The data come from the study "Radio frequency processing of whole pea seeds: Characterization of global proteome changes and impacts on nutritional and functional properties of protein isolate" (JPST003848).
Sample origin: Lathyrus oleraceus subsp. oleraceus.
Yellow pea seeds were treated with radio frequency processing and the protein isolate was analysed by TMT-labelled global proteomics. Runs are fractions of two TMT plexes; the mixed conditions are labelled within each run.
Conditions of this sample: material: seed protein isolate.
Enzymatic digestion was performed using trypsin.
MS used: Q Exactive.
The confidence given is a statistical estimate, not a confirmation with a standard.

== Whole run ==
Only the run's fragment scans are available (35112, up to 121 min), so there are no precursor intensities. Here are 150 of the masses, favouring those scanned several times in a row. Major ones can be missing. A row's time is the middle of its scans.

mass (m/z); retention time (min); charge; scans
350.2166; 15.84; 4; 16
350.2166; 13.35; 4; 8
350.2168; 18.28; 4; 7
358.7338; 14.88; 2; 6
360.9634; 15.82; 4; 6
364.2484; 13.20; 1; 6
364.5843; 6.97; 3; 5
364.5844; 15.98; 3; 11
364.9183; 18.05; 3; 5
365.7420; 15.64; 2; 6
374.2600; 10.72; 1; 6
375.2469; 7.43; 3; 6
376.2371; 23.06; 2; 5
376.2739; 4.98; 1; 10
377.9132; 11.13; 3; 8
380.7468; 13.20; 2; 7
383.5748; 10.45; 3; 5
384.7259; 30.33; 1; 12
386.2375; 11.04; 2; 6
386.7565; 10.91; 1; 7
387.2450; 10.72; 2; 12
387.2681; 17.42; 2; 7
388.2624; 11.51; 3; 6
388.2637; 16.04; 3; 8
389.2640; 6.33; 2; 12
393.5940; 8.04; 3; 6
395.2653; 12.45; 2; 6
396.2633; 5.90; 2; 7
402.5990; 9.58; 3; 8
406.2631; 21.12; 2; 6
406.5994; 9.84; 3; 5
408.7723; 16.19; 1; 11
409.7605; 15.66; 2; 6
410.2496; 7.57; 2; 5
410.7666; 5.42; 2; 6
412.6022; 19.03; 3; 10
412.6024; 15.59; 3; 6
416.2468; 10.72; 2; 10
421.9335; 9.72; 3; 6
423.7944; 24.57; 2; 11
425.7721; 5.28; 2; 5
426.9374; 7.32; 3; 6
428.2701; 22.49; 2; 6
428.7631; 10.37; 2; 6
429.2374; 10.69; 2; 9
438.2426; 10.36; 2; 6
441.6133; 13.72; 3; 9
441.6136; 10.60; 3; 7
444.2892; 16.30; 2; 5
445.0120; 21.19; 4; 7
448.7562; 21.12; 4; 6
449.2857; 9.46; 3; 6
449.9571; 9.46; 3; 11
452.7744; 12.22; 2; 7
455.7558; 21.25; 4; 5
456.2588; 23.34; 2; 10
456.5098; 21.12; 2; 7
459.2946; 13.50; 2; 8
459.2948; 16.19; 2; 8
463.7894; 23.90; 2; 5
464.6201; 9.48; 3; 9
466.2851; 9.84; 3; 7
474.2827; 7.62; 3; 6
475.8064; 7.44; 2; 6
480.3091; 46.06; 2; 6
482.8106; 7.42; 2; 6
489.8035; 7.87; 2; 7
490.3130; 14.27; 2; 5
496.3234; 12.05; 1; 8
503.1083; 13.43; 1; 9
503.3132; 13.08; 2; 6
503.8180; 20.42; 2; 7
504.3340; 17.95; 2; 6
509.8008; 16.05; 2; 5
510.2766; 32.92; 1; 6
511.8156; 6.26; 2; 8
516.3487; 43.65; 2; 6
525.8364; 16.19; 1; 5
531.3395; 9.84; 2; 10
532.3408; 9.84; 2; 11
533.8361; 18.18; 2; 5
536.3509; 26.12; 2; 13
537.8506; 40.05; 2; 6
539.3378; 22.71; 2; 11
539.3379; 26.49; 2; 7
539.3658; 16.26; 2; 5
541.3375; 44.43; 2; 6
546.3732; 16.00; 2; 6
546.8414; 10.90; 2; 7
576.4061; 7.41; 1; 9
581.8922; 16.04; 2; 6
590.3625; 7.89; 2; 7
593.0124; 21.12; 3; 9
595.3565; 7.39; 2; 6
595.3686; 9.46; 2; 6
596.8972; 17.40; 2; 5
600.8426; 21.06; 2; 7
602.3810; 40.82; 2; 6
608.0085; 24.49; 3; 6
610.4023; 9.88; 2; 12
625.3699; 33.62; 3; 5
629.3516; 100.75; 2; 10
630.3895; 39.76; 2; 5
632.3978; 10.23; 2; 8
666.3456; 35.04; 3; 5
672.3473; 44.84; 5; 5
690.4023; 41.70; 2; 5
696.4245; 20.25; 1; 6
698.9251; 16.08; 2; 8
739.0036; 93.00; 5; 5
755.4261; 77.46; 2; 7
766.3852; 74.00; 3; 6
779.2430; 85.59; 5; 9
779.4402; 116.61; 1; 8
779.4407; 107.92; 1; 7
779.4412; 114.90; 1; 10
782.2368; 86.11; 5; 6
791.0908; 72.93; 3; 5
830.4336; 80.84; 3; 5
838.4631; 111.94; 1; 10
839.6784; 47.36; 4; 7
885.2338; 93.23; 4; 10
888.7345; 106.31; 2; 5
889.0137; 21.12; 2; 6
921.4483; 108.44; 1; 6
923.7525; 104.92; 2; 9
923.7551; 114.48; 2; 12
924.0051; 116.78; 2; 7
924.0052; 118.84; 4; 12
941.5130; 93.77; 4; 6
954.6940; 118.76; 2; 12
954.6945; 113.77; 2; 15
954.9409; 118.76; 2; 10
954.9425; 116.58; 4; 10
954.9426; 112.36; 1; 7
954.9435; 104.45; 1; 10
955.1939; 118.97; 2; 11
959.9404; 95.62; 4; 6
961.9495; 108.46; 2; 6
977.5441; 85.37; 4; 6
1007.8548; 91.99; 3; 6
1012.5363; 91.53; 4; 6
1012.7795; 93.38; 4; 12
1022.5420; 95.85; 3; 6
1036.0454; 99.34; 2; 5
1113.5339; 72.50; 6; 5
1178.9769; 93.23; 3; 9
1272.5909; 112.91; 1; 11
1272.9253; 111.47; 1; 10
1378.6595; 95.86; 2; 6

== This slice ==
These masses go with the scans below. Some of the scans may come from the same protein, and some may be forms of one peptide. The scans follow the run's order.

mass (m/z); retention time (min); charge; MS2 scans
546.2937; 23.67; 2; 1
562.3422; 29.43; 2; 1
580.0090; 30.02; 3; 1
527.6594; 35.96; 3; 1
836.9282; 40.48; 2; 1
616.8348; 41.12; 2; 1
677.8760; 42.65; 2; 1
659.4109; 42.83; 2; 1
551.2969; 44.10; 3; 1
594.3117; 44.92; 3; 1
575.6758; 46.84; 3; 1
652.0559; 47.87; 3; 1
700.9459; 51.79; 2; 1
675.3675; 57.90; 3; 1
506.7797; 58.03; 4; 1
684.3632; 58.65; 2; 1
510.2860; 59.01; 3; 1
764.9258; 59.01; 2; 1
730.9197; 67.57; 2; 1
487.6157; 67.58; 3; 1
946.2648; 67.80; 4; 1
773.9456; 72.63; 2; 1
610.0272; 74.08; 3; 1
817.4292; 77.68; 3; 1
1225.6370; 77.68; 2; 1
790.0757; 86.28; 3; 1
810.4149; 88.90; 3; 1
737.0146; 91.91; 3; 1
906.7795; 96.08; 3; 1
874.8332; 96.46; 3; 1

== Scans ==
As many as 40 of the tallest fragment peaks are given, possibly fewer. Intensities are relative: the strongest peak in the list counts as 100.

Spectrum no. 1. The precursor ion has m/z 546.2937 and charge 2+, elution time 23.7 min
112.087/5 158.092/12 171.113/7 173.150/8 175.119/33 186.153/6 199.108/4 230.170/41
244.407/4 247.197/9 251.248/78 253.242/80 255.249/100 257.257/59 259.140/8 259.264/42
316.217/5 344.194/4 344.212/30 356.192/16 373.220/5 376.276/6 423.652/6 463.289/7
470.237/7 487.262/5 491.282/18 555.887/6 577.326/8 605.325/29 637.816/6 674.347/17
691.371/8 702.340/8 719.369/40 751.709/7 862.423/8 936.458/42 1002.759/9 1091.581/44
What each peak is:
- 175.12: y1 +R
- 373.22: y3 +PT
- 487.26: y4 +N
- 344.21: b1 +(+229.16)-N
- 491.28: b2 +F
- 605.33: b3 +N
- 719.37: b4 +N
- 158.09: y1-17
- 259.14: y2-17
- 356.19: y3-17
- 470.24: y4-17
- 702.34: b4-17
- 316.22: a1
- 463.29: a2
- 577.33: a3
- 691.37: a4
- 1091.58: p
- 112.09: imm(R-17)
- 230.17: whole tag
Putative peptide: (+229.16)-NFNNPTR (prob. 85%)
Protein: Eukaryotic translation initiation factor 3 subunit D (KIW84_030647, A0A9D4XPX7)

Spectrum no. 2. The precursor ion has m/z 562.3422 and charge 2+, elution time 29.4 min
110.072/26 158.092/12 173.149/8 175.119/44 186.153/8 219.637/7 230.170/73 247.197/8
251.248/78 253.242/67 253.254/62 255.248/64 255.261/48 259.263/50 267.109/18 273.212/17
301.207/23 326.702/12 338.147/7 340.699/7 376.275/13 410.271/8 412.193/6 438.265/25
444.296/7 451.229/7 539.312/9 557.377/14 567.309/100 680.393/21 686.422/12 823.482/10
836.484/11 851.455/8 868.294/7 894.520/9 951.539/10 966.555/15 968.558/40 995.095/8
What each peak is:
- 175.12: y1 +R
- 444.30: y4 +VGL
- 557.38: y5 +I
- 686.42: y6 +E
- 823.48: y7 +H
- 301.21: b1 +(+229.16)-A
- 438.27: b2 +H
- 567.31: b3 +E
- 680.39: b4 +I
- 340.70: b4^2
- 836.48: b6 +VG
- 158.09: y1-17
- 273.21: a1
- 410.27: a2
- 539.31: a3
- 110.07: imm(H)
- 230.17: whole tag
Putative peptide: (+229.16)-AHEIVGLR (prob. 99%)
Protein: Alpha-1,4 glucan phosphorylase (KIW84_011729, A0A9D5BFS4)

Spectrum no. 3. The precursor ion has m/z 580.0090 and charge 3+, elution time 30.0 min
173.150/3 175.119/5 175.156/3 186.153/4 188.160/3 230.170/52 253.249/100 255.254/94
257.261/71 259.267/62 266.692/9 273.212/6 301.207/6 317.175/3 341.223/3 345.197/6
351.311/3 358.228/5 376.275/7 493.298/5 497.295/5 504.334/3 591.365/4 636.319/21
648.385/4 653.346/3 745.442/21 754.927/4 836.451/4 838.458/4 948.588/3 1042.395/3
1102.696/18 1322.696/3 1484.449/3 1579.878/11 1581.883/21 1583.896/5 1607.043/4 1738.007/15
What each peak is:
- 376.28: y1 +K(+229.16)
- 504.33: y2 +Q
- 591.37: y3 +S
- 648.39: y4 +G
- 745.44: y5 +P
- 1102.70: y6 +K(+229.16)
- 301.21: b1 +(+229.16)-A
- 358.23: b2 +G
- 636.32: b4 +YD
- 497.30: b5^2 +K(+229.16)
- 273.21: a1
- 493.30: a3
- 1738.01: p
- 230.17: whole tag
Putative peptide: (+229.16)-AGYDK(+229.16)PGSQK(+229.16) (prob. 99%)
Protein: glycerophosphodiester phosphodiesterase (KIW84_020282, A0A9D5B2C6)

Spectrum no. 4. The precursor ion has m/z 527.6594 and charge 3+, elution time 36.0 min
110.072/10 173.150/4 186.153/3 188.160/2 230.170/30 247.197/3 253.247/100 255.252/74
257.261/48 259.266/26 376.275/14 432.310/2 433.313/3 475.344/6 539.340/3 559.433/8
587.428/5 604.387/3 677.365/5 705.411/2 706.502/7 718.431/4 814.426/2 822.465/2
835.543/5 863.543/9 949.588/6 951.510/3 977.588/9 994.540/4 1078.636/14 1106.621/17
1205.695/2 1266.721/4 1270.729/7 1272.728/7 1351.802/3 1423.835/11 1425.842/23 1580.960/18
What each peak is:
- 376.28: y1 +K(+229.16)
- 475.34: y2 +V
- 604.39: y3 +E
- 718.43: y4 +N
- 994.54: y6 +FE
- 587.43: b1 +(+229.16)-K(+229.16)
- 863.54: b3 +FE
- 977.59: b4 +N
- 1106.62: b5 +E
- 1205.70: b6 +V
- 559.43: a1
- 706.50: a2
- 835.54: a3
- 949.59: a4
- 1078.64: a5
- 1580.96: p
- 230.17: whole tag
Putative peptide: (+229.16)-K(+229.16)FENEVK(+229.16) (prob. 99%)
Protein: asparagine--tRNA ligase (KIW84_070547, A0A9D4VGH7)

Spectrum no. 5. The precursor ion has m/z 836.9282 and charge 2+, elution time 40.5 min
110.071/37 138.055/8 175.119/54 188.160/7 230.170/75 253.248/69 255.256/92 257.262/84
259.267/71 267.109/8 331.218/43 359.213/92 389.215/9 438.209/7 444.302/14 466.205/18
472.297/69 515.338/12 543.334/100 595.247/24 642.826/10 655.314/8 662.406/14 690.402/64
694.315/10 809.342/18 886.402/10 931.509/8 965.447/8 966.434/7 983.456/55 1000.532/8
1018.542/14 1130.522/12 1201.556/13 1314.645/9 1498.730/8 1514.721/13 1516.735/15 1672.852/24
What each peak is:
- 175.12: y1 +R
- 389.22: y3 +VD
- 655.31: y5 +HE
- 886.40: y8 +GSS
- 983.46: y9 +P
- 1130.52: y10 +F
- 1201.56: y11 +A
- 1314.65: y12 +L
- 359.21: b1 +(+229.16)-E
- 472.30: b2 +L
- 543.33: b3 +A
- 690.40: b4 +F
- 931.51: b7 +PGS
- 1018.54: b8 +S
- 642.83: b10^2 +HE
- 1498.73: b12 +VD
- 965.45: y9-18
- 966.43: y9-17
- 1000.53: b8-18
- 331.22: a1
- 444.30: a2
- 515.34: a3
- 662.41: a4
- 1672.85: p
- 267.11: int HE
- 466.21: int PGSSH
- 595.25: int PGSSHE
- 110.07: imm(H)
- 230.17: whole tag
Putative peptide: (+229.16)-ELAFPGSSHEVDR (prob. 99%)
Protein: Vicilin 47k (vc-2, D3VNE0)

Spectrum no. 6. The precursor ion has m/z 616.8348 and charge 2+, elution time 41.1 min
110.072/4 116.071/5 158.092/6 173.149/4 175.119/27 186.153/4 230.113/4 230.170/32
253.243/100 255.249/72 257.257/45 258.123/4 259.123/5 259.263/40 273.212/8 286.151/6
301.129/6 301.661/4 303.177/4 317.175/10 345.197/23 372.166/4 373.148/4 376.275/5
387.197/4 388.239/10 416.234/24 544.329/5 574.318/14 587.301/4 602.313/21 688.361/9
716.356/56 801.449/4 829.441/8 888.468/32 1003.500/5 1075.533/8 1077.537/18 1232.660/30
What each peak is:
- 175.12: y1 +R
- 303.18: y2 +Q
- 888.47: y7
- 345.20: b1 +(+229.16)-D
- 416.23: b2 +A
- 602.31: b3 +W
- 716.36: b4 +N
- 829.44: b5 +I
- 158.09: y1-17
- 286.15: y2-17
- 387.20: y3-17
- 388.24: a2
- 574.32: a3
- 688.36: a4
- 801.45: a5
- 1232.66: p
- 372.17: int AWN
- 230.17: whole tag
Putative peptide: (+229.16)-DAWNITQR (prob. 99%)
Protein: Alpha-1,4 glucan phosphorylase (KIW84_011729, A0A9D5BFS4)

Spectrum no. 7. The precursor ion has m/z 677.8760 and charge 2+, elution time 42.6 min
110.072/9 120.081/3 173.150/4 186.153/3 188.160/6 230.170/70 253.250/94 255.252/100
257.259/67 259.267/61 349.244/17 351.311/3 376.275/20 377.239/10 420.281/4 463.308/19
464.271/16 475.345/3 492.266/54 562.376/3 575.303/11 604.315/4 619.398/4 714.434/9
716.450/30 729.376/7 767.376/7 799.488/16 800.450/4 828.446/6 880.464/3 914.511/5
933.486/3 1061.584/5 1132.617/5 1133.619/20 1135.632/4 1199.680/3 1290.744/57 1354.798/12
What each peak is:
- 376.28: y1 +K(+229.16)
- 463.31: y2 +S
- 562.38: y3 +V
- 619.40: y4 +G
- 716.45: y5 +P
- 377.24: b1 +(+229.16)-F
- 492.27: b2 +D
- 799.49: y6-64
- 914.51: y7-64
- 575.30: b3-64
- 729.38: b5-64
- 828.45: b6-64
- 349.24: a1
- 464.27: a2
- 120.08: imm(F)
- 230.17: whole tag
Putative peptide: (+229.16)-FDM(+15.99)PGVSK(+229.16) (prob. 99%)
Protein: Small heat shock protein, chloroplastic (HSP21, P09886)

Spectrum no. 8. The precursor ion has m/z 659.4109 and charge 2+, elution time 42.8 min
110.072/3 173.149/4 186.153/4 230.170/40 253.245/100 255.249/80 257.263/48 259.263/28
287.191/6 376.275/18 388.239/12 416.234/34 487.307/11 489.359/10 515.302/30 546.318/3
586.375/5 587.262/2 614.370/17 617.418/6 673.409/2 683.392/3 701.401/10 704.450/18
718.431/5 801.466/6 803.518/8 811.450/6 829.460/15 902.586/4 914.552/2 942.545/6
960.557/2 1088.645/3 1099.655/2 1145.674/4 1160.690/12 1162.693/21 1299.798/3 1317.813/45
What each peak is:
- 376.28: y1 +K(+229.16)
- 489.36: y2 +L
- 617.42: y3 +Q
- 704.45: y4 +S
- 803.52: y5 +V
- 902.59: y6 +V
- 287.19: b1 +(+229.16)-G
- 416.23: b2 +E
- 515.30: b3 +V
- 614.37: b4 +V
- 701.40: b5 +S
- 829.46: b6 +Q
- 942.55: b7 +L
- 683.39: b5-18
- 811.45: b6-18
- 388.24: a2
- 487.31: a3
- 586.38: a4
- 673.41: a5
- 801.47: a6
- 914.55: a7
- 1317.81: p
- 230.17: whole tag
Putative peptide: (+229.16)-GEVVSQLK(+229.16) (prob. 99%)
Protein: asparagine--tRNA ligase (KIW84_070547, A0A9D4VGH7)

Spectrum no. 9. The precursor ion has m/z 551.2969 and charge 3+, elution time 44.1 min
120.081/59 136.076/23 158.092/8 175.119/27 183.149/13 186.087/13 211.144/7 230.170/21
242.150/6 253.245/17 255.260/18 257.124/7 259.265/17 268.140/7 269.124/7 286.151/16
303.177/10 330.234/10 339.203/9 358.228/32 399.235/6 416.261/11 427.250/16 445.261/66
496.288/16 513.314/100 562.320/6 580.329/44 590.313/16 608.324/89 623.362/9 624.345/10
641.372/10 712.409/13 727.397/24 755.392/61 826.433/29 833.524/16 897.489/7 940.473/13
What each peak is:
- 175.12: y1 +R
- 303.18: y2 +Q
- 416.26: y3 +L
- 513.31: y4 +P
- 641.37: y5 +Q
- 712.41: y6 +A
- 897.49: y8 +AN
- 358.23: b1 +(+229.16)-Q
- 445.26: b2 +S
- 608.32: b3 +Y
- 755.39: b4 +F
- 826.43: b5 +A
- 940.47: b6 +N
- 158.09: y1-17
- 286.15: y2-17
- 399.24: y3-17
- 496.29: y4-17
- 624.35: y5-17
- 427.25: b2-18
- 590.31: b3-18
- 330.23: a1
- 580.33: a3
- 727.40: a4
- 183.15: int PL-28
- 186.09: int AN
- 211.14: int PL
- 242.15: int LQ
- 257.12: int ANA
- 339.20: int QPL
- 120.08: imm(F)
- 136.08: imm(Y)
- 230.17: whole tag
Putative peptide: (+229.16)-QSYFANAQPLQR (prob. 99%)
Protein: Vicilin 47k (vc-2, D3VNE0)

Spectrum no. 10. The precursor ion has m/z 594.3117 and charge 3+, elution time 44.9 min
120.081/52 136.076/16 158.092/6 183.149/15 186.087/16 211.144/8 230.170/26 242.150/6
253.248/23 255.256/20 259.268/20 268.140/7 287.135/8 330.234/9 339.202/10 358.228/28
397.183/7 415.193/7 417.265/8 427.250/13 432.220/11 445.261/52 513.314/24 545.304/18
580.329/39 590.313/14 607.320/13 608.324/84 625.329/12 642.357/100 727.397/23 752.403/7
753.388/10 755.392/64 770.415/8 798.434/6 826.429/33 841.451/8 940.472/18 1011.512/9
Compared with scan 9, this peptide measures about 129.04 Da heavier. Recurring here: that scan's b1, b2, b3, b4, b5 and b6. Moved by the same mass: scan 9's y2 to 432.22 (y3 here), y3 to 545.30 (y4 here), y4 to 642.36 (y5 here), y5 to 770.42 (y6 here), y6 to 841.45 (y7 here).
What each peak is:
- 432.22: y3 +QRE
- 545.30: y4 +L
- 642.36: y5 +P
- 770.42: y6 +Q
- 841.45: y7 +A
- 358.23: b1 +(+229.16)-Q
- 445.26: b2 +S
- 608.32: b3 +Y
- 755.39: b4 +F
- 826.43: b5 +A
- 940.47: b6 +N
- 1011.51: b7 +A
- 287.14: y2-17
- 415.19: y3-17
- 625.33: y5-17
- 752.40: y6-18
- 753.39: y6-17
- 427.25: b2-18
- 590.31: b3-18
- 330.23: a1
- 417.27: a2
- 580.33: a3
- 727.40: a4
- 798.43: a5
- 158.09: int AN-28
- 183.15: int PL-28
- 186.09: int AN
- 211.14: int PL
- 242.15: int LQ
- 339.20: int QPL
- 120.08: imm(F)
- 136.08: imm(Y)
- 230.17: whole tag
Putative peptide: (+229.16)-QSYFANAQPLQRE (prob. 99%)
Protein: Vicilin 47k (vc-2, D3VNE0)

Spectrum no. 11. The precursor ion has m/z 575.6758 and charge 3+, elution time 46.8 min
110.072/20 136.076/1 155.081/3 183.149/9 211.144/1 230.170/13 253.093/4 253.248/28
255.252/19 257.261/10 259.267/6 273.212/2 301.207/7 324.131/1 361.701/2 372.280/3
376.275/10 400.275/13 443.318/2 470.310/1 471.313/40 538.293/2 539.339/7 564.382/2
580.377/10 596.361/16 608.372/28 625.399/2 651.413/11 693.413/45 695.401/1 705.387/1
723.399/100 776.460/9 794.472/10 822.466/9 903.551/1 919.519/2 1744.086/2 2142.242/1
What each peak is:
- 376.28: y1 +K(+229.16)
- 539.34: y2 +Y
- 596.36: y3 +G
- 693.41: y4 +P
- 903.55: y6 +PI
- 301.21: b1 +(+229.16)-A
- 400.28: b2 +V
- 471.31: b3 +A
- 608.37: b4 +H
- 723.40: b5 +D
- 822.47: b6 +V
- 919.52: b7 +P
- 705.39: b5-18
- 273.21: a1
- 372.28: a2
- 443.32: a3
- 580.38: a4
- 695.40: a5
- 794.47: a6
- 155.08: int PG
- 183.15: int PI-28
- 211.14: int PI
- 253.09: int HD
- 324.13: int AHD
- 110.07: imm(H)
- 136.08: imm(Y)
- 230.17: whole tag
Putative peptide: (+229.16)-AVAHDVPIPGYK(+229.16) (prob. 99%)
Protein: Alpha-1,4 glucan phosphorylase (KIW84_011729, A0A9D5BFS4)

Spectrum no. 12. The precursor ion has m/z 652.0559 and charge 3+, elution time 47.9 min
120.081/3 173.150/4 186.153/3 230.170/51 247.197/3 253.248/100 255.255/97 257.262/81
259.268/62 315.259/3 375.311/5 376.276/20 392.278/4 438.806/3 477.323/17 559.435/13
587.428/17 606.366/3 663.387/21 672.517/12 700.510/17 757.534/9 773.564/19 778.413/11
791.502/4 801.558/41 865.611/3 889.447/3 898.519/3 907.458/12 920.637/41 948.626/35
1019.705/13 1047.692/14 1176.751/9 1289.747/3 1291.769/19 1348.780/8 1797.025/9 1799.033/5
What each peak is:
- 376.28: y1 +K(+229.16)
- 477.32: y2 +T
- 606.37: y3 +E
- 663.39: y4 +G
- 778.41: y5 +D
- 907.46: y6 +E
- 587.43: b1 +(+229.16)-K(+229.16)
- 700.51: b2 +L
- 801.56: b3 +T
- 948.63: b4 +F
- 1047.69: b5 +V
- 1291.77: b7 +ED
- 1348.78: b8 +G
- 889.45: y6-18
- 392.28: b3-18^2
- 559.44: a1
- 672.52: a2
- 773.56: a3
- 920.64: a4
- 1019.71: a5
- 120.08: imm(F)
- 230.17: whole tag
Putative peptide: (+229.16)-K(+229.16)LTFVEDGETK(+229.16) (prob. 99%)
Protein: Disease resistance response protein Pi49 (DRR49A, P14710) (or a close relative)

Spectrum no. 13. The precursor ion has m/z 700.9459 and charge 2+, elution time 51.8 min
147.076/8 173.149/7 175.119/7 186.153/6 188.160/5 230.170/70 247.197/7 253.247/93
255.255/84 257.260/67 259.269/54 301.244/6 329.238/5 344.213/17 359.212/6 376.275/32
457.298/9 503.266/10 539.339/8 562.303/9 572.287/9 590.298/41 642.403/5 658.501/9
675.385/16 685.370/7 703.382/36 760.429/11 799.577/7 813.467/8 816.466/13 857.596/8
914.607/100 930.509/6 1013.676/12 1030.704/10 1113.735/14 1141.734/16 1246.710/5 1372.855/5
What each peak is:
- 147.08: y1 +Q
- 799.58: b3 +(+229.16)-K(+229.16)VI
- 914.61: b4 +D
- 1013.68: b5 +V
- 1141.73: b6 +Q
- 658.50: a2
- 1113.74: a6
- 230.17: whole tag
Putative peptide: (+229.16)-K(+229.16)VIDVQIQ (prob. 95%)
Protein: a variant or close relative of Small heat shock protein, chloroplastic (HSP21, P09886)

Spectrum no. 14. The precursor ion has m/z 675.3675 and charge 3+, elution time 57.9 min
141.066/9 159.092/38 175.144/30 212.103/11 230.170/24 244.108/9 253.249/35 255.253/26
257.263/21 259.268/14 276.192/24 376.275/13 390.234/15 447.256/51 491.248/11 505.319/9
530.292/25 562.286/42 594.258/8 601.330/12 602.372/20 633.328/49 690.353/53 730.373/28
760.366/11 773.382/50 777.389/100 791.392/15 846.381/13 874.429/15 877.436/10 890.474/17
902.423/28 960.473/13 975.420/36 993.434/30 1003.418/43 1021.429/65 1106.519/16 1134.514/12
What each peak is:
- 376.28: y1 +K(+229.16)
- 505.32: y2 +E
- 602.37: y3 +P
- 530.29: b2 +(+229.16)-YH
- 601.33: b3 +A
- 730.37: b4 +E
- 877.44: b5 +F
- 960.47: b6-18
- 230.17: whole tag
Putative peptide: (+229.16)-YHAEFTPLFSPEK(+229.16) (prob. 90%)
Protein: Alpha-1,4 glucan phosphorylase (KIW84_011729, A0A9D5BFS4)

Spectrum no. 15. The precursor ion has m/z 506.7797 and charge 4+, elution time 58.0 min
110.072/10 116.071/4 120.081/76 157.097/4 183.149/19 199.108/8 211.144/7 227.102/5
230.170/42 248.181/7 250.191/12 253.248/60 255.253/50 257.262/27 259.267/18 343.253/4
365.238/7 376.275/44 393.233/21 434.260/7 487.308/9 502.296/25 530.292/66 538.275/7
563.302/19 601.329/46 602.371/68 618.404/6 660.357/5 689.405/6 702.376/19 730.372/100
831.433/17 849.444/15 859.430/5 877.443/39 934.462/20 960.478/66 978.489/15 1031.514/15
Same neutral mass as scan 14, at another charge and at about the same time. The peaks in common include that scan's b2, b3, b4, b5, y1 and y3.
What each peak is:
- 376.28: y1 +K(+229.16)
- 602.37: y3 +PE
- 689.41: y4 +S
- 393.23: b1 +(+229.16)-Y
- 530.29: b2 +H
- 601.33: b3 +A
- 730.37: b4 +E
- 877.44: b5 +F
- 978.49: b6 +T
- 538.28: b7^2 +P
- 487.31: y2-18
- 859.43: b5-18
- 960.48: b6-18
- 365.24: a1
- 502.30: a2
- 702.38: a4
- 849.44: a5
- 183.15: int PL-28
- 199.11: int TP
- 211.14: int PL
- 227.10: int PE
- 110.07: imm(H)
- 120.08: imm(F)
- 230.17: whole tag
Putative peptide: (+229.16)-YHAEFTPLFSPEK(+229.16) (prob. 99%)
Protein: Alpha-1,4 glucan phosphorylase (KIW84_011729, A0A9D5BFS4)

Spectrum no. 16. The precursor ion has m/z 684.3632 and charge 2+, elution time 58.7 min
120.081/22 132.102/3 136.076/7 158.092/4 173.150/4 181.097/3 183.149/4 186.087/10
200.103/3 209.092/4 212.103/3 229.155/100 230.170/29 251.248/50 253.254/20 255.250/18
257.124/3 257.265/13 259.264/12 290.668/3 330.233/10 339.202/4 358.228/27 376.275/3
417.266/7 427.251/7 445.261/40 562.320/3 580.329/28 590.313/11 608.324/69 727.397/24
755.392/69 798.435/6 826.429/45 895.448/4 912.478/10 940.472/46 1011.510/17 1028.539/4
Relative to scan 9, the neutral mass is about 284.16 Da lighter. The peaks in common include scan 9's b1, b2, b3, b4, b5 and b6. Shifted by that mass: that scan's y3 to 132.10 (y1 here), y4 to 229.16 (y2 here).
What each peak is:
- 132.10: y1 +L
- 229.16: y2 +P
- 358.23: b1 +(+229.16)-Q
- 445.26: b2 +S
- 608.32: b3 +Y
- 755.39: b4 +F
- 826.43: b5 +A
- 940.47: b6 +N
- 1011.51: b7 +A
- 339.20: y3-18
- 427.25: b2-18
- 590.31: b3-18
- 330.23: a1
- 417.27: a2
- 580.33: a3
- 727.40: a4
- 798.44: a5
- 912.48: a6
- 158.09: int AN-28
- 186.09: int AN
- 200.10: int AQ
- 257.12: int ANA
- 120.08: imm(F)
- 136.08: imm(Y)
- 230.17: whole tag
Putative peptide: (+229.16)-QSYFANAQPL (prob. 99%)
Protein: Vicilin 47k (vc-2, D3VNE0)

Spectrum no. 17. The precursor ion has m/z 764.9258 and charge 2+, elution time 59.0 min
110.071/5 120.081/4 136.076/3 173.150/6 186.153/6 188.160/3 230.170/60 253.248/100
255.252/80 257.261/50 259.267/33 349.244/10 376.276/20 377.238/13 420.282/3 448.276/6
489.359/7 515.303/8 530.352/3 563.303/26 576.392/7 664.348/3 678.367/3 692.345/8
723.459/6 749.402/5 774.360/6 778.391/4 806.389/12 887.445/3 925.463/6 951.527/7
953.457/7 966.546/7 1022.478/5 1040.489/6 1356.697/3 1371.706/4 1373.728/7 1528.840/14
What each peak is:
- 376.28: y1 +K(+229.16)
- 489.36: y2 +L
- 576.39: y3 +S
- 723.46: y4 +F
- 966.55: y6 +EN
- 377.24: b1 +(+229.16)-F
- 448.28: b2 +A
- 563.30: b3 +D
- 692.35: b4 +E
- 806.39: b5 +N
- 953.46: b6 +F
- 1040.49: b7 +S
- 1022.48: b7-18
- 349.24: a1
- 420.28: a2
- 664.35: a4
- 778.39: a5
- 925.46: a6
- 1528.84: p
- 120.08: imm(F)
- 230.17: whole tag
Putative peptide: (+229.16)-FADENFSLK(+229.16) (prob. 99%)
Protein: Peptidyl-prolyl cis-trans isomerase (KIW84_030269, A0A9D5ATP2)

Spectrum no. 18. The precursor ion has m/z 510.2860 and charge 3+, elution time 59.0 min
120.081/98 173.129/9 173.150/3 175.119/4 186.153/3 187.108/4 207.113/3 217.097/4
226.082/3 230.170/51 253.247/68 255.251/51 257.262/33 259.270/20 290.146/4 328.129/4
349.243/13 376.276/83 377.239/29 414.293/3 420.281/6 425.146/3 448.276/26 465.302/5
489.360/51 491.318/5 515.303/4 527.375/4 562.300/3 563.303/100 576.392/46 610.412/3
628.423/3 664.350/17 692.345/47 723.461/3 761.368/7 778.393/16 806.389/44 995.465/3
The same neutral mass as scan 17, at another charge and at about the same time. The peaks in common include scan 17's b2, b3, b4, b5, y1, y2, y3 and y4.
What each peak is:
- 376.28: y1 +K(+229.16)
- 489.36: y2 +L
- 576.39: y3 +S
- 723.46: y4 +F
- 377.24: b1 +(+229.16)-F
- 448.28: b2 +A
- 563.30: b3 +D
- 692.35: b4 +E
- 806.39: b5 +N
- 349.24: a1
- 420.28: a2
- 664.35: a4
- 778.39: a5
- 120.08: imm(F)
- 230.17: whole tag
Putative peptide: (+229.16)-FADENFSLK(+229.16) (prob. 99%)
Protein: Peptidyl-prolyl cis-trans isomerase (KIW84_030269, A0A9D5ATP2)

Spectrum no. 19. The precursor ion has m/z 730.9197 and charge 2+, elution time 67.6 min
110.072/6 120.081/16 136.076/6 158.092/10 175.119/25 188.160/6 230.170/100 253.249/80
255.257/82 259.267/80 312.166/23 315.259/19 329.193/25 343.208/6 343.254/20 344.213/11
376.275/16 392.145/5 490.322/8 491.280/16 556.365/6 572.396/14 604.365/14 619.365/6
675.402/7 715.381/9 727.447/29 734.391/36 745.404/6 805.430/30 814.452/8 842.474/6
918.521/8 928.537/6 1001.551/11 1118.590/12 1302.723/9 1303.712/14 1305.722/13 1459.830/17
What each peak is:
- 175.12: y1 +R
- 329.19: y3 +PG
- 727.45: y7
- 842.47: y8 +D
- 1118.59: y10 +FE
- 343.25: b1 +(+229.16)-I
- 490.32: b2 +F
- 619.37: b3 +E
- 734.39: b4 +D
- 805.43: b5 +A
- 918.52: b6 +I
- 158.09: y1-17
- 312.17: y3-17
- 1001.55: b7-18
- 315.26: a1
- 392.15: int FED
- 120.08: imm(F)
- 230.17: whole tag
Putative peptide: (+229.16)-IFEDAITIPGR (prob. 99%)
Protein: Small heat shock protein, chloroplastic (HSP21, P09886)

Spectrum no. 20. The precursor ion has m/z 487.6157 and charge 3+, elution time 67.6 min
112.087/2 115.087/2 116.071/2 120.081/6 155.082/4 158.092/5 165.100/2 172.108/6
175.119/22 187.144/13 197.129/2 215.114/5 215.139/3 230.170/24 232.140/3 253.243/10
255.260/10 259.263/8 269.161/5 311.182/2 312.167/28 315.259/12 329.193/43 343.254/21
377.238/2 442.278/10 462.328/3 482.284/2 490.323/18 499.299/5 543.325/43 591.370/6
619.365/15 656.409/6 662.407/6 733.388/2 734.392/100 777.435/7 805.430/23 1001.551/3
The same neutral mass as scan 19, at another charge and at about the same time. Recurring here: scan 19's b1, b2, b3, b4, b5, y1 and y3.
What each peak is:
- 175.12: y1 +R
- 232.14: y2 +G
- 329.19: y3 +P
- 165.10: y3^2
- 442.28: y4 +I
- 543.33: y5 +T
- 656.41: y6 +I
- 343.25: b1 +(+229.16)-I
- 490.32: b2 +F
- 619.37: b3 +E
- 734.39: b4 +D
- 805.43: b5 +A
- 158.09: y1-17
- 215.11: y2-17
- 311.18: y3-18
- 312.17: y3-17
- 1001.55: b7-18
- 315.26: a1
- 462.33: a2
- 591.37: a3
- 777.44: a5
- 155.08: int PG
- 187.14: int IT-28
- 197.13: int IT-18
- 215.14: int IT
- 112.09: imm(R-17)
- 120.08: imm(F)
- 230.17: whole tag
Putative peptide: (+229.16)-IFEDAITIPGR (prob. 99%)
Protein: Small heat shock protein, chloroplastic (HSP21, P09886)

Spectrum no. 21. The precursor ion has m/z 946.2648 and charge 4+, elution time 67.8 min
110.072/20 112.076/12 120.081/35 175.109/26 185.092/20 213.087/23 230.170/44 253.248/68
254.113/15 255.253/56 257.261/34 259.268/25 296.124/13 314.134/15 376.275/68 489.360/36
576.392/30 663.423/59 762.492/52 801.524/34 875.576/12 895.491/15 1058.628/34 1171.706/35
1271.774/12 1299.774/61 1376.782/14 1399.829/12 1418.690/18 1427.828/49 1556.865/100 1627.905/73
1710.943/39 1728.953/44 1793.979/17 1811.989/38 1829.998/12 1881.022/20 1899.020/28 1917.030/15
What each peak is:
- 376.28: y1 +K(+229.16)
- 489.36: y2 +I
- 576.39: y3 +S
- 663.42: y4 +S
- 762.49: y5 +V
- 875.58: y6 +I
- 1376.78: y11
- 801.52: b3 +(+229.16)-VK(+229.16)D
- 1058.63: b5 +QE
- 1171.71: b6 +L
- 1299.77: b7 +Q
- 1427.83: b8 +Q
- 1556.87: b9 +E
- 1627.91: b10 +A
- 1728.95: b11 +T
- 1830.00: b12 +T
- 1917.03: b13 +S
- 1710.94: b11-18
- 1811.99: b12-18
- 1899.02: b13-18
- 1271.77: a7
- 1399.83: a8
- 185.09: int SP
- 213.09: int PD
- 296.12: int PDT-18
- 314.13: int PDT
- 120.08: imm(F)
- 230.17: whole tag
Putative peptide: (+229.16)-VK(+229.16)DQELQQEATTSPSSFAPDTTSIVSSIK(+229.16) (prob. 99%)
Protein: Alpha-1,4 glucan phosphorylase (KIW84_011729, A0A9D5BFS4)

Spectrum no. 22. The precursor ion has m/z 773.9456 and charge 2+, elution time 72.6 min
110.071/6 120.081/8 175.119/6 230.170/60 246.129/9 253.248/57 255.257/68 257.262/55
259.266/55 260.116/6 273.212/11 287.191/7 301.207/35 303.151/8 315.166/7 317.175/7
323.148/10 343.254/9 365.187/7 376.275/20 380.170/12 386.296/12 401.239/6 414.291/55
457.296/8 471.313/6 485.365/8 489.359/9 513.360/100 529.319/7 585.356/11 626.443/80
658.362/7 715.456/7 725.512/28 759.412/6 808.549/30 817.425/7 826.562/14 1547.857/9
What each peak is: none
Putative peptide: no confident match

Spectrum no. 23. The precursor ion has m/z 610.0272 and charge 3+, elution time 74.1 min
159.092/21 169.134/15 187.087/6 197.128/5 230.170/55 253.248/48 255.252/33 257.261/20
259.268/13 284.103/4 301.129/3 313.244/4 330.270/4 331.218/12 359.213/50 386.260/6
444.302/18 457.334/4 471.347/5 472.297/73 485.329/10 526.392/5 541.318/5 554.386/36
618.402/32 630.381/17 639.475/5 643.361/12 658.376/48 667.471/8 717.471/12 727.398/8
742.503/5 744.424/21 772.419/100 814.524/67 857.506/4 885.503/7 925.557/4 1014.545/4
What each peak is:
- 618.40: y3 +K(+229.16)LE
- 717.47: y4 +V
- 814.52: y5 +P
- 359.21: b1 +(+229.16)-E
- 472.30: b2 +I
- 658.38: b3 +W
- 772.42: b4 +N
- 885.50: b5 +I
- 1014.55: b6 +E
- 925.56: y6-18
- 331.22: a1
- 444.30: a2
- 630.38: a3
- 744.42: a4
- 857.51: a5
- 169.13: int PV-28
- 197.13: int PV
- 301.13: int WN
- 457.33: int VK(+229.16)
- 471.35: int K(+229.16)L
- 554.39: int PVK(+229.16)
- 667.47: int PVK(+229.16)L
- 159.09: imm(W)
- 230.17: whole tag
Putative peptide: (+229.16)-EIWNIEPVK(+229.16)LE (prob. 99%)
Protein: Alpha-1,4 glucan phosphorylase (KIW84_011729, A0A9D5BFS4)

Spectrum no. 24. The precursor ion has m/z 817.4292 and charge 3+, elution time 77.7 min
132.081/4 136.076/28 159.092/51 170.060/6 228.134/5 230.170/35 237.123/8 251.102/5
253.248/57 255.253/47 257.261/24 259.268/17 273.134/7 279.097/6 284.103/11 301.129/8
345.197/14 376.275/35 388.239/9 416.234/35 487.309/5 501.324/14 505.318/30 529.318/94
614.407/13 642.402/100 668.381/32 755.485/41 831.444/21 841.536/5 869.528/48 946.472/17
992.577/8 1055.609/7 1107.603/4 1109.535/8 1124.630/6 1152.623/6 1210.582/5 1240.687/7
What each peak is:
- 376.28: y1 +K(+229.16)
- 505.32: y2 +E
- 668.38: y3 +Y
- 831.44: y4 +Y
- 946.47: y5 +D
- 1109.54: y6 +Y
- 1210.58: y7 +T
- 345.20: b1 +(+229.16)-D
- 416.23: b2 +A
- 529.32: b3 +L
- 642.40: b4 +I
- 755.49: b5 +I
- 869.53: b6 +N
- 1055.61: b7 +W
- 1240.69: b9 +NA
- 487.31: y2-18
- 1152.62: b8-17
- 388.24: a2
- 501.32: a3
- 614.41: a4
- 841.54: a6
- 228.13: int IN
- 251.10: int YD-28
- 273.13: int NW-28
- 279.10: int YD
- 301.13: int NW
- 136.08: imm(Y)
- 159.09: imm(W)
- 230.17: whole tag
Putative peptide: (+229.16)-DALIINWNATYDYYEK(+229.16) (prob. 99%)
Protein: Alpha-1,4 glucan phosphorylase (KIW84_011729, A0A9D5BFS4)

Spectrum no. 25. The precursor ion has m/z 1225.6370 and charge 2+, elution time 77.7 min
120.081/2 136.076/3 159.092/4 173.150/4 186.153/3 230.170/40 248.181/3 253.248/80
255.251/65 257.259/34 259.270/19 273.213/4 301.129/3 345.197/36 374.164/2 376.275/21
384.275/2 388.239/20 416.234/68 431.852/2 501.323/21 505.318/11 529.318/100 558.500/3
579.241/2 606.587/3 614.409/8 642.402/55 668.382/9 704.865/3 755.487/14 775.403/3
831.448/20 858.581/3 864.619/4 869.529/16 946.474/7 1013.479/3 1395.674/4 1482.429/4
Same neutral mass as scan 24, in a different charge state and at about the same time. Recurring here: scan 24's b4, b5, b6, y1, y2, y3, y4 and y5.
What each peak is:
- 376.28: y1 +K(+229.16)
- 505.32: y2 +E
- 668.38: y3 +Y
- 831.45: y4 +Y
- 946.47: y5 +D
- 1395.67: y9
- 345.20: b1 +(+229.16)-D
- 416.23: b2 +A
- 529.32: b3 +L
- 642.40: b4 +I
- 755.49: b5 +I
- 869.53: b6 +N
- 388.24: a2
- 501.32: a3
- 614.41: a4
- 301.13: int NW
- 136.08: imm(Y)
- 159.09: imm(W)
- 230.17: whole tag
Putative peptide: (+229.16)-DALIINWNATYDYYEK(+229.16) (prob. 99%)
Protein: Alpha-1,4 glucan phosphorylase (KIW84_011729, A0A9D5BFS4)

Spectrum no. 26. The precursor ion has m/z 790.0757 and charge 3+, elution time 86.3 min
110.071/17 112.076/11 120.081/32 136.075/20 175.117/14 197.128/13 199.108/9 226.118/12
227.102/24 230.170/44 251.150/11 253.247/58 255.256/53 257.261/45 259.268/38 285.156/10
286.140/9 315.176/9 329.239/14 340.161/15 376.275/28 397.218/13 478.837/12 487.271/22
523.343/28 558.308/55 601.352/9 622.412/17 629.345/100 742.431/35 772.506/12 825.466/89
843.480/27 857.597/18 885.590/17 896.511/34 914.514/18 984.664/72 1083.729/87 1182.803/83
What each peak is:
- 397.22: y3 +HLQ
- 487.27: b3 +(+229.16)-GAE
- 558.31: b4 +A
- 629.35: b5 +A
- 742.43: b6 +L
- 843.48: b7 +T
- 914.51: b8 +A
- 825.47: b7-18
- 896.51: b8-18
- 601.35: a5
- 110.07: imm(H)
- 120.08: imm(F)
- 230.17: whole tag
Putative peptide: (+229.16)-GAEAALTAIEMASLFEHHLQ (prob. 90%)
Protein: 6,7-dimethyl-8-ribityllumazine synthase (KIW84_051891, A0A9D4WQC0)

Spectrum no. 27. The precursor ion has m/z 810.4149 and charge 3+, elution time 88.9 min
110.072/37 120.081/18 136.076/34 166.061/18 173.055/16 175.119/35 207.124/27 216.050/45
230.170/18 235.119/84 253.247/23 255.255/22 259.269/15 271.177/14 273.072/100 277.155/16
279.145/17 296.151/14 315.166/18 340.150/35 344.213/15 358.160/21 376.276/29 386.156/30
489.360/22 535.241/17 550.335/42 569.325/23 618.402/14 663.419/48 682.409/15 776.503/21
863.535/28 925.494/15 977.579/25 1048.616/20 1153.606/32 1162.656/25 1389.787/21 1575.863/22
What each peak is: none
Putative peptide: not identified
Seems to contain ions of: (+229.16)-NPQLQDLDIFVNSVEIK(+229.16), charge 3, m/z 810.79; its peaks: y1 376.28, y2 489.36, b3 569.33, y3 618.40, b4 682.41, b6 925.49, b8 1153.61

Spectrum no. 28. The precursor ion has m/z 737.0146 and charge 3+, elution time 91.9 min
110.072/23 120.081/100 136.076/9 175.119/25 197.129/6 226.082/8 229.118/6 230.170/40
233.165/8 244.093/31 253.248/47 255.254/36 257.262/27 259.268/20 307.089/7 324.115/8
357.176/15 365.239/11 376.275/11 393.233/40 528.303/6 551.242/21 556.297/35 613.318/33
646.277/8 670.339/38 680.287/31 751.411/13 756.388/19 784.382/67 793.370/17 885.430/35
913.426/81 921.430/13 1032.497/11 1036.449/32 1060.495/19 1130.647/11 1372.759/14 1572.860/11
What each peak is:
- 175.12: y1 +R
- 324.12: y2 +C[+45.9877]
- 551.24: y4 +NL
- 680.29: y5 +E
- 793.37: y6 +I
- 921.43: y7 +Q
- 1036.45: y8 +D
- 393.23: b1 +[+229.1629]-Y
- 556.30: b2 +Y
- 613.32: b3 +G
- 670.34: b4 +G
- 784.38: b5 +N
- 913.43: b6 +E
- 1060.50: b7 +F
- 307.09: y2-17
- 365.24: a1
- 528.30: a2
- 756.39: a5
- 885.43: a6
- 1032.50: a7
- 226.08: int NE-18
- 229.12: int ID
- 244.09: int NE
- 357.18: int IDQ
- 120.08: imm(F)
- 136.08: imm(Y)
- 230.17: whole tag
Putative peptide: [+229.1629]-YYGGNEFIDQIENLC[+45.9877]R (prob. 90%)
Protein: Serine hydroxymethyltransferase (KIW84_052968, A0A9D4WP21)

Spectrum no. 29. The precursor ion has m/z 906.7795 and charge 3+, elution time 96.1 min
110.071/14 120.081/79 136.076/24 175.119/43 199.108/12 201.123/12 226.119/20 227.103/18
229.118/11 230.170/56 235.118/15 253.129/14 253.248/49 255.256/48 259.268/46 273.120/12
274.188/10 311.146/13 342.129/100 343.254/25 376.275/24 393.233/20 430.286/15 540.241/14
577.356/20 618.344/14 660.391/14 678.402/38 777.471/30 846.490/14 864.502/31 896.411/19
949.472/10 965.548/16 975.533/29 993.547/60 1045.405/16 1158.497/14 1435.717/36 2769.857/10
What each peak is:
- 175.12: y1 +R
- 540.24: y4 +SYD
- 896.41: y8
- 1045.41: y9 +C[+45.9877]
- 1158.50: y10 +L
- 343.25: b1 +[+229.1629]-L
- 430.29: b2 +S
- 577.36: b3 +F
- 678.40: b4 +T
- 777.47: b5 +V
- 864.50: b6 +S
- 993.55: b7 +E
- 273.12: y2-17
- 660.39: b4-18
- 846.49: b6-18
- 975.53: b7-18
- 965.55: a7
- 199.11: int EP-28
- 201.12: int TV
- 227.10: int EP
- 229.12: int DL
- 342.13: int PED
- 120.08: imm(F)
- 136.08: imm(Y)
- 230.17: whole tag
Putative peptide: [+229.1629]-LSFTVSEPEDLLLC[+45.9877]GAVESYDR (prob. 90%)
Protein: Eukaryotic translation initiation factor 3 subunit D (KIW84_030647, A0A9D4XPX7)

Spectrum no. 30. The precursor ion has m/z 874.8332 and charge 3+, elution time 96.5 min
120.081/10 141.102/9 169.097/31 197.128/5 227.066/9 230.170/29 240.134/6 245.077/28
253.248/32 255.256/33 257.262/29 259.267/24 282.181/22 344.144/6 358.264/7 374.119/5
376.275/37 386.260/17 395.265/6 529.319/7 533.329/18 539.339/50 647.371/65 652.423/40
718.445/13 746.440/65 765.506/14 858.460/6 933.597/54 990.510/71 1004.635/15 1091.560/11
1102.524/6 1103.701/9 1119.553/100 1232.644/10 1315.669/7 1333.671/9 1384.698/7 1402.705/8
What each peak is:
- 376.28: y1 +K(+229.16)
- 539.34: y2 +Y
- 652.42: y3 +L
- 765.51: y4 +I
- 933.60: y6 +PA
- 1004.64: y7 +A
- 1103.70: y8 +V
- 386.26: b2 +(+229.16)-GV
- 533.33: b3 +F
- 647.37: b4 +N
- 746.44: b5 +V
- 990.51: b7 +ED
- 1119.55: b8 +E
- 1232.64: b9 +I
- 858.46: b6-17
- 1102.52: b8-17
- 1315.67: b10-18
- 1402.71: b11-18
- 358.26: a2
- 718.45: a5
- 1091.56: a8
- 141.10: int AP-28
- 169.10: int AP
- 227.07: int ED-18
- 240.13: int APA
- 245.08: int ED
- 282.18: int PAI
- 344.14: int VED
- 374.12: int EDE
- 395.27: int PAIL
- 120.08: imm(F)
- 230.17: whole tag
Putative peptide: (+229.16)-GVFNVEDEITSVVAPAILYK(+229.16) (prob. 99%)
Protein: Disease resistance response protein Pi49 (DRR49A, P14710) (or a close relative)

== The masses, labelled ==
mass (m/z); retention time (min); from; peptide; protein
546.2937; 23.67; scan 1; (+229.16)-NFNNPTR; Eukaryotic translation initiation factor 3 subunit D (A0A9D4XPX7)
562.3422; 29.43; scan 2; (+229.16)-AHEIVGLR; Alpha-1,4 glucan phosphorylase (A0A9D5BFS4)
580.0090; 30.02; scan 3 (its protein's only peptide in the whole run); (+229.16)-AGYDK(+229.16)PGSQK(+229.16); glycerophosphodiester phosphodiesterase (A0A9D5B2C6) (rests on one peptide)
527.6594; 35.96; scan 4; (+229.16)-K(+229.16)FENEVK(+229.16); asparagine--tRNA ligase (A0A9D4VGH7)
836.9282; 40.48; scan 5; (+229.16)-ELAFPGSSHEVDR; vc-2
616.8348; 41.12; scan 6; (+229.16)-DAWNITQR; Alpha-1,4 glucan phosphorylase (A0A9D5BFS4)
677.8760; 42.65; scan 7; (+229.16)-FDM(+15.99)PGVSK(+229.16); HSP21
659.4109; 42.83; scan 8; (+229.16)-GEVVSQLK(+229.16); asparagine--tRNA ligase (A0A9D4VGH7)
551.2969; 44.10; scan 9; (+229.16)-QSYFANAQPLQR; vc-2
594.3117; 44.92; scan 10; (+229.16)-QSYFANAQPLQRE; vc-2
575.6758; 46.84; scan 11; (+229.16)-AVAHDVPIPGYK(+229.16); Alpha-1,4 glucan phosphorylase (A0A9D5BFS4)
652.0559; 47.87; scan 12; (+229.16)-K(+229.16)LTFVEDGETK(+229.16); DRR49A (or a close relative)
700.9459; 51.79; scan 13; (+229.16)-K(+229.16)VIDVQIQ; a variant or close relative of HSP21
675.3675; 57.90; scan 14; (+229.16)-YHAEFTPLFSPEK(+229.16); Alpha-1,4 glucan phosphorylase (A0A9D5BFS4)
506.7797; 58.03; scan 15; (+229.16)-YHAEFTPLFSPEK(+229.16); Alpha-1,4 glucan phosphorylase (A0A9D5BFS4)
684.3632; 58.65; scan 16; (+229.16)-QSYFANAQPL; vc-2
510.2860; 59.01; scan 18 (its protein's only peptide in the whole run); (+229.16)-FADENFSLK(+229.16); Peptidyl-prolyl cis-trans isomerase (A0A9D5ATP2) (rests on one peptide)
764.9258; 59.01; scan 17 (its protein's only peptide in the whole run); (+229.16)-FADENFSLK(+229.16); Peptidyl-prolyl cis-trans isomerase (A0A9D5ATP2) (rests on one peptide)
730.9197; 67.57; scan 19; (+229.16)-IFEDAITIPGR; HSP21
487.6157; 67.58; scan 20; (+229.16)-IFEDAITIPGR; HSP21
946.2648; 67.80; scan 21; (+229.16)-VK(+229.16)DQELQQEATTSPSSFAPDTTSIVSSIK(+229.16); Alpha-1,4 glucan phosphorylase (A0A9D5BFS4)
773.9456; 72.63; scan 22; unknown; -
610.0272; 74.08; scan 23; (+229.16)-EIWNIEPVK(+229.16)LE; Alpha-1,4 glucan phosphorylase (A0A9D5BFS4)
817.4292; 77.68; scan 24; (+229.16)-DALIINWNATYDYYEK(+229.16); Alpha-1,4 glucan phosphorylase (A0A9D5BFS4)
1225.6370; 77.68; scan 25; (+229.16)-DALIINWNATYDYYEK(+229.16); Alpha-1,4 glucan phosphorylase (A0A9D5BFS4)
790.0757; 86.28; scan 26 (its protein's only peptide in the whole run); (+229.16)-GAEAALTAIEMASLFEHHLQ; 6,7-dimethyl-8-ribityllumazine synthase (A0A9D4WQC0) (rests on one peptide)
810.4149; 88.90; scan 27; unknown; -
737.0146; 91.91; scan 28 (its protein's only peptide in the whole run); [+229.1629]-YYGGNEFIDQIENLC[+45.9877]R; Serine hydroxymethyltransferase (A0A9D4WP21) (rests on one peptide)
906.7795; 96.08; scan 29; [+229.1629]-LSFTVSEPEDLLLC[+45.9877]GAVESYDR; Eukaryotic translation initiation factor 3 subunit D (A0A9D4XPX7)
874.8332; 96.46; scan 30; (+229.16)-GVFNVEDEITSVVAPAILYK(+229.16); DRR49A (or a close relative)

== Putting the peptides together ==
- Scans 1 and 29: 2 peptides of Eukaryotic translation initiation factor 3 subunit D (KIW84_030647, A0A9D4XPX7). These scans cover residues 60-66 and 182-203 of its 570 residues.
- Scans 2, 6, 11, 14, 15, 21, 23, 24 and 25: 7 peptides of Alpha-1,4 glucan phosphorylase (KIW84_011729, A0A9D5BFS4). These scans cover residues 74-115, 131-146, 294-305, 430-437, 876-883 and 985-995 of its 995 residues.
- Scans 4 and 8: 2 peptides of asparagine--tRNA ligase (KIW84_070547, A0A9D4VGH7). These scans cover residues 245-252 and 429-435 of its 569 residues.
- Scans 5, 9, 10 and 16: 4 peptides of Vicilin 47k (vc-2, D3VNE0). These scans cover residues 410-422 and 429-441 of its 441 residues.
- Scans 7, 13, 19 and 20: 3 peptides of Small heat shock protein, chloroplastic (HSP21, P09886) or of its close relatives.
- Scans 12 and 30: 2 peptides of Disease resistance response protein Pi49 (DRR49A, P14710). These scans cover residues 2-21 and 55-65 of its 158 residues. Each could also come from a close relative.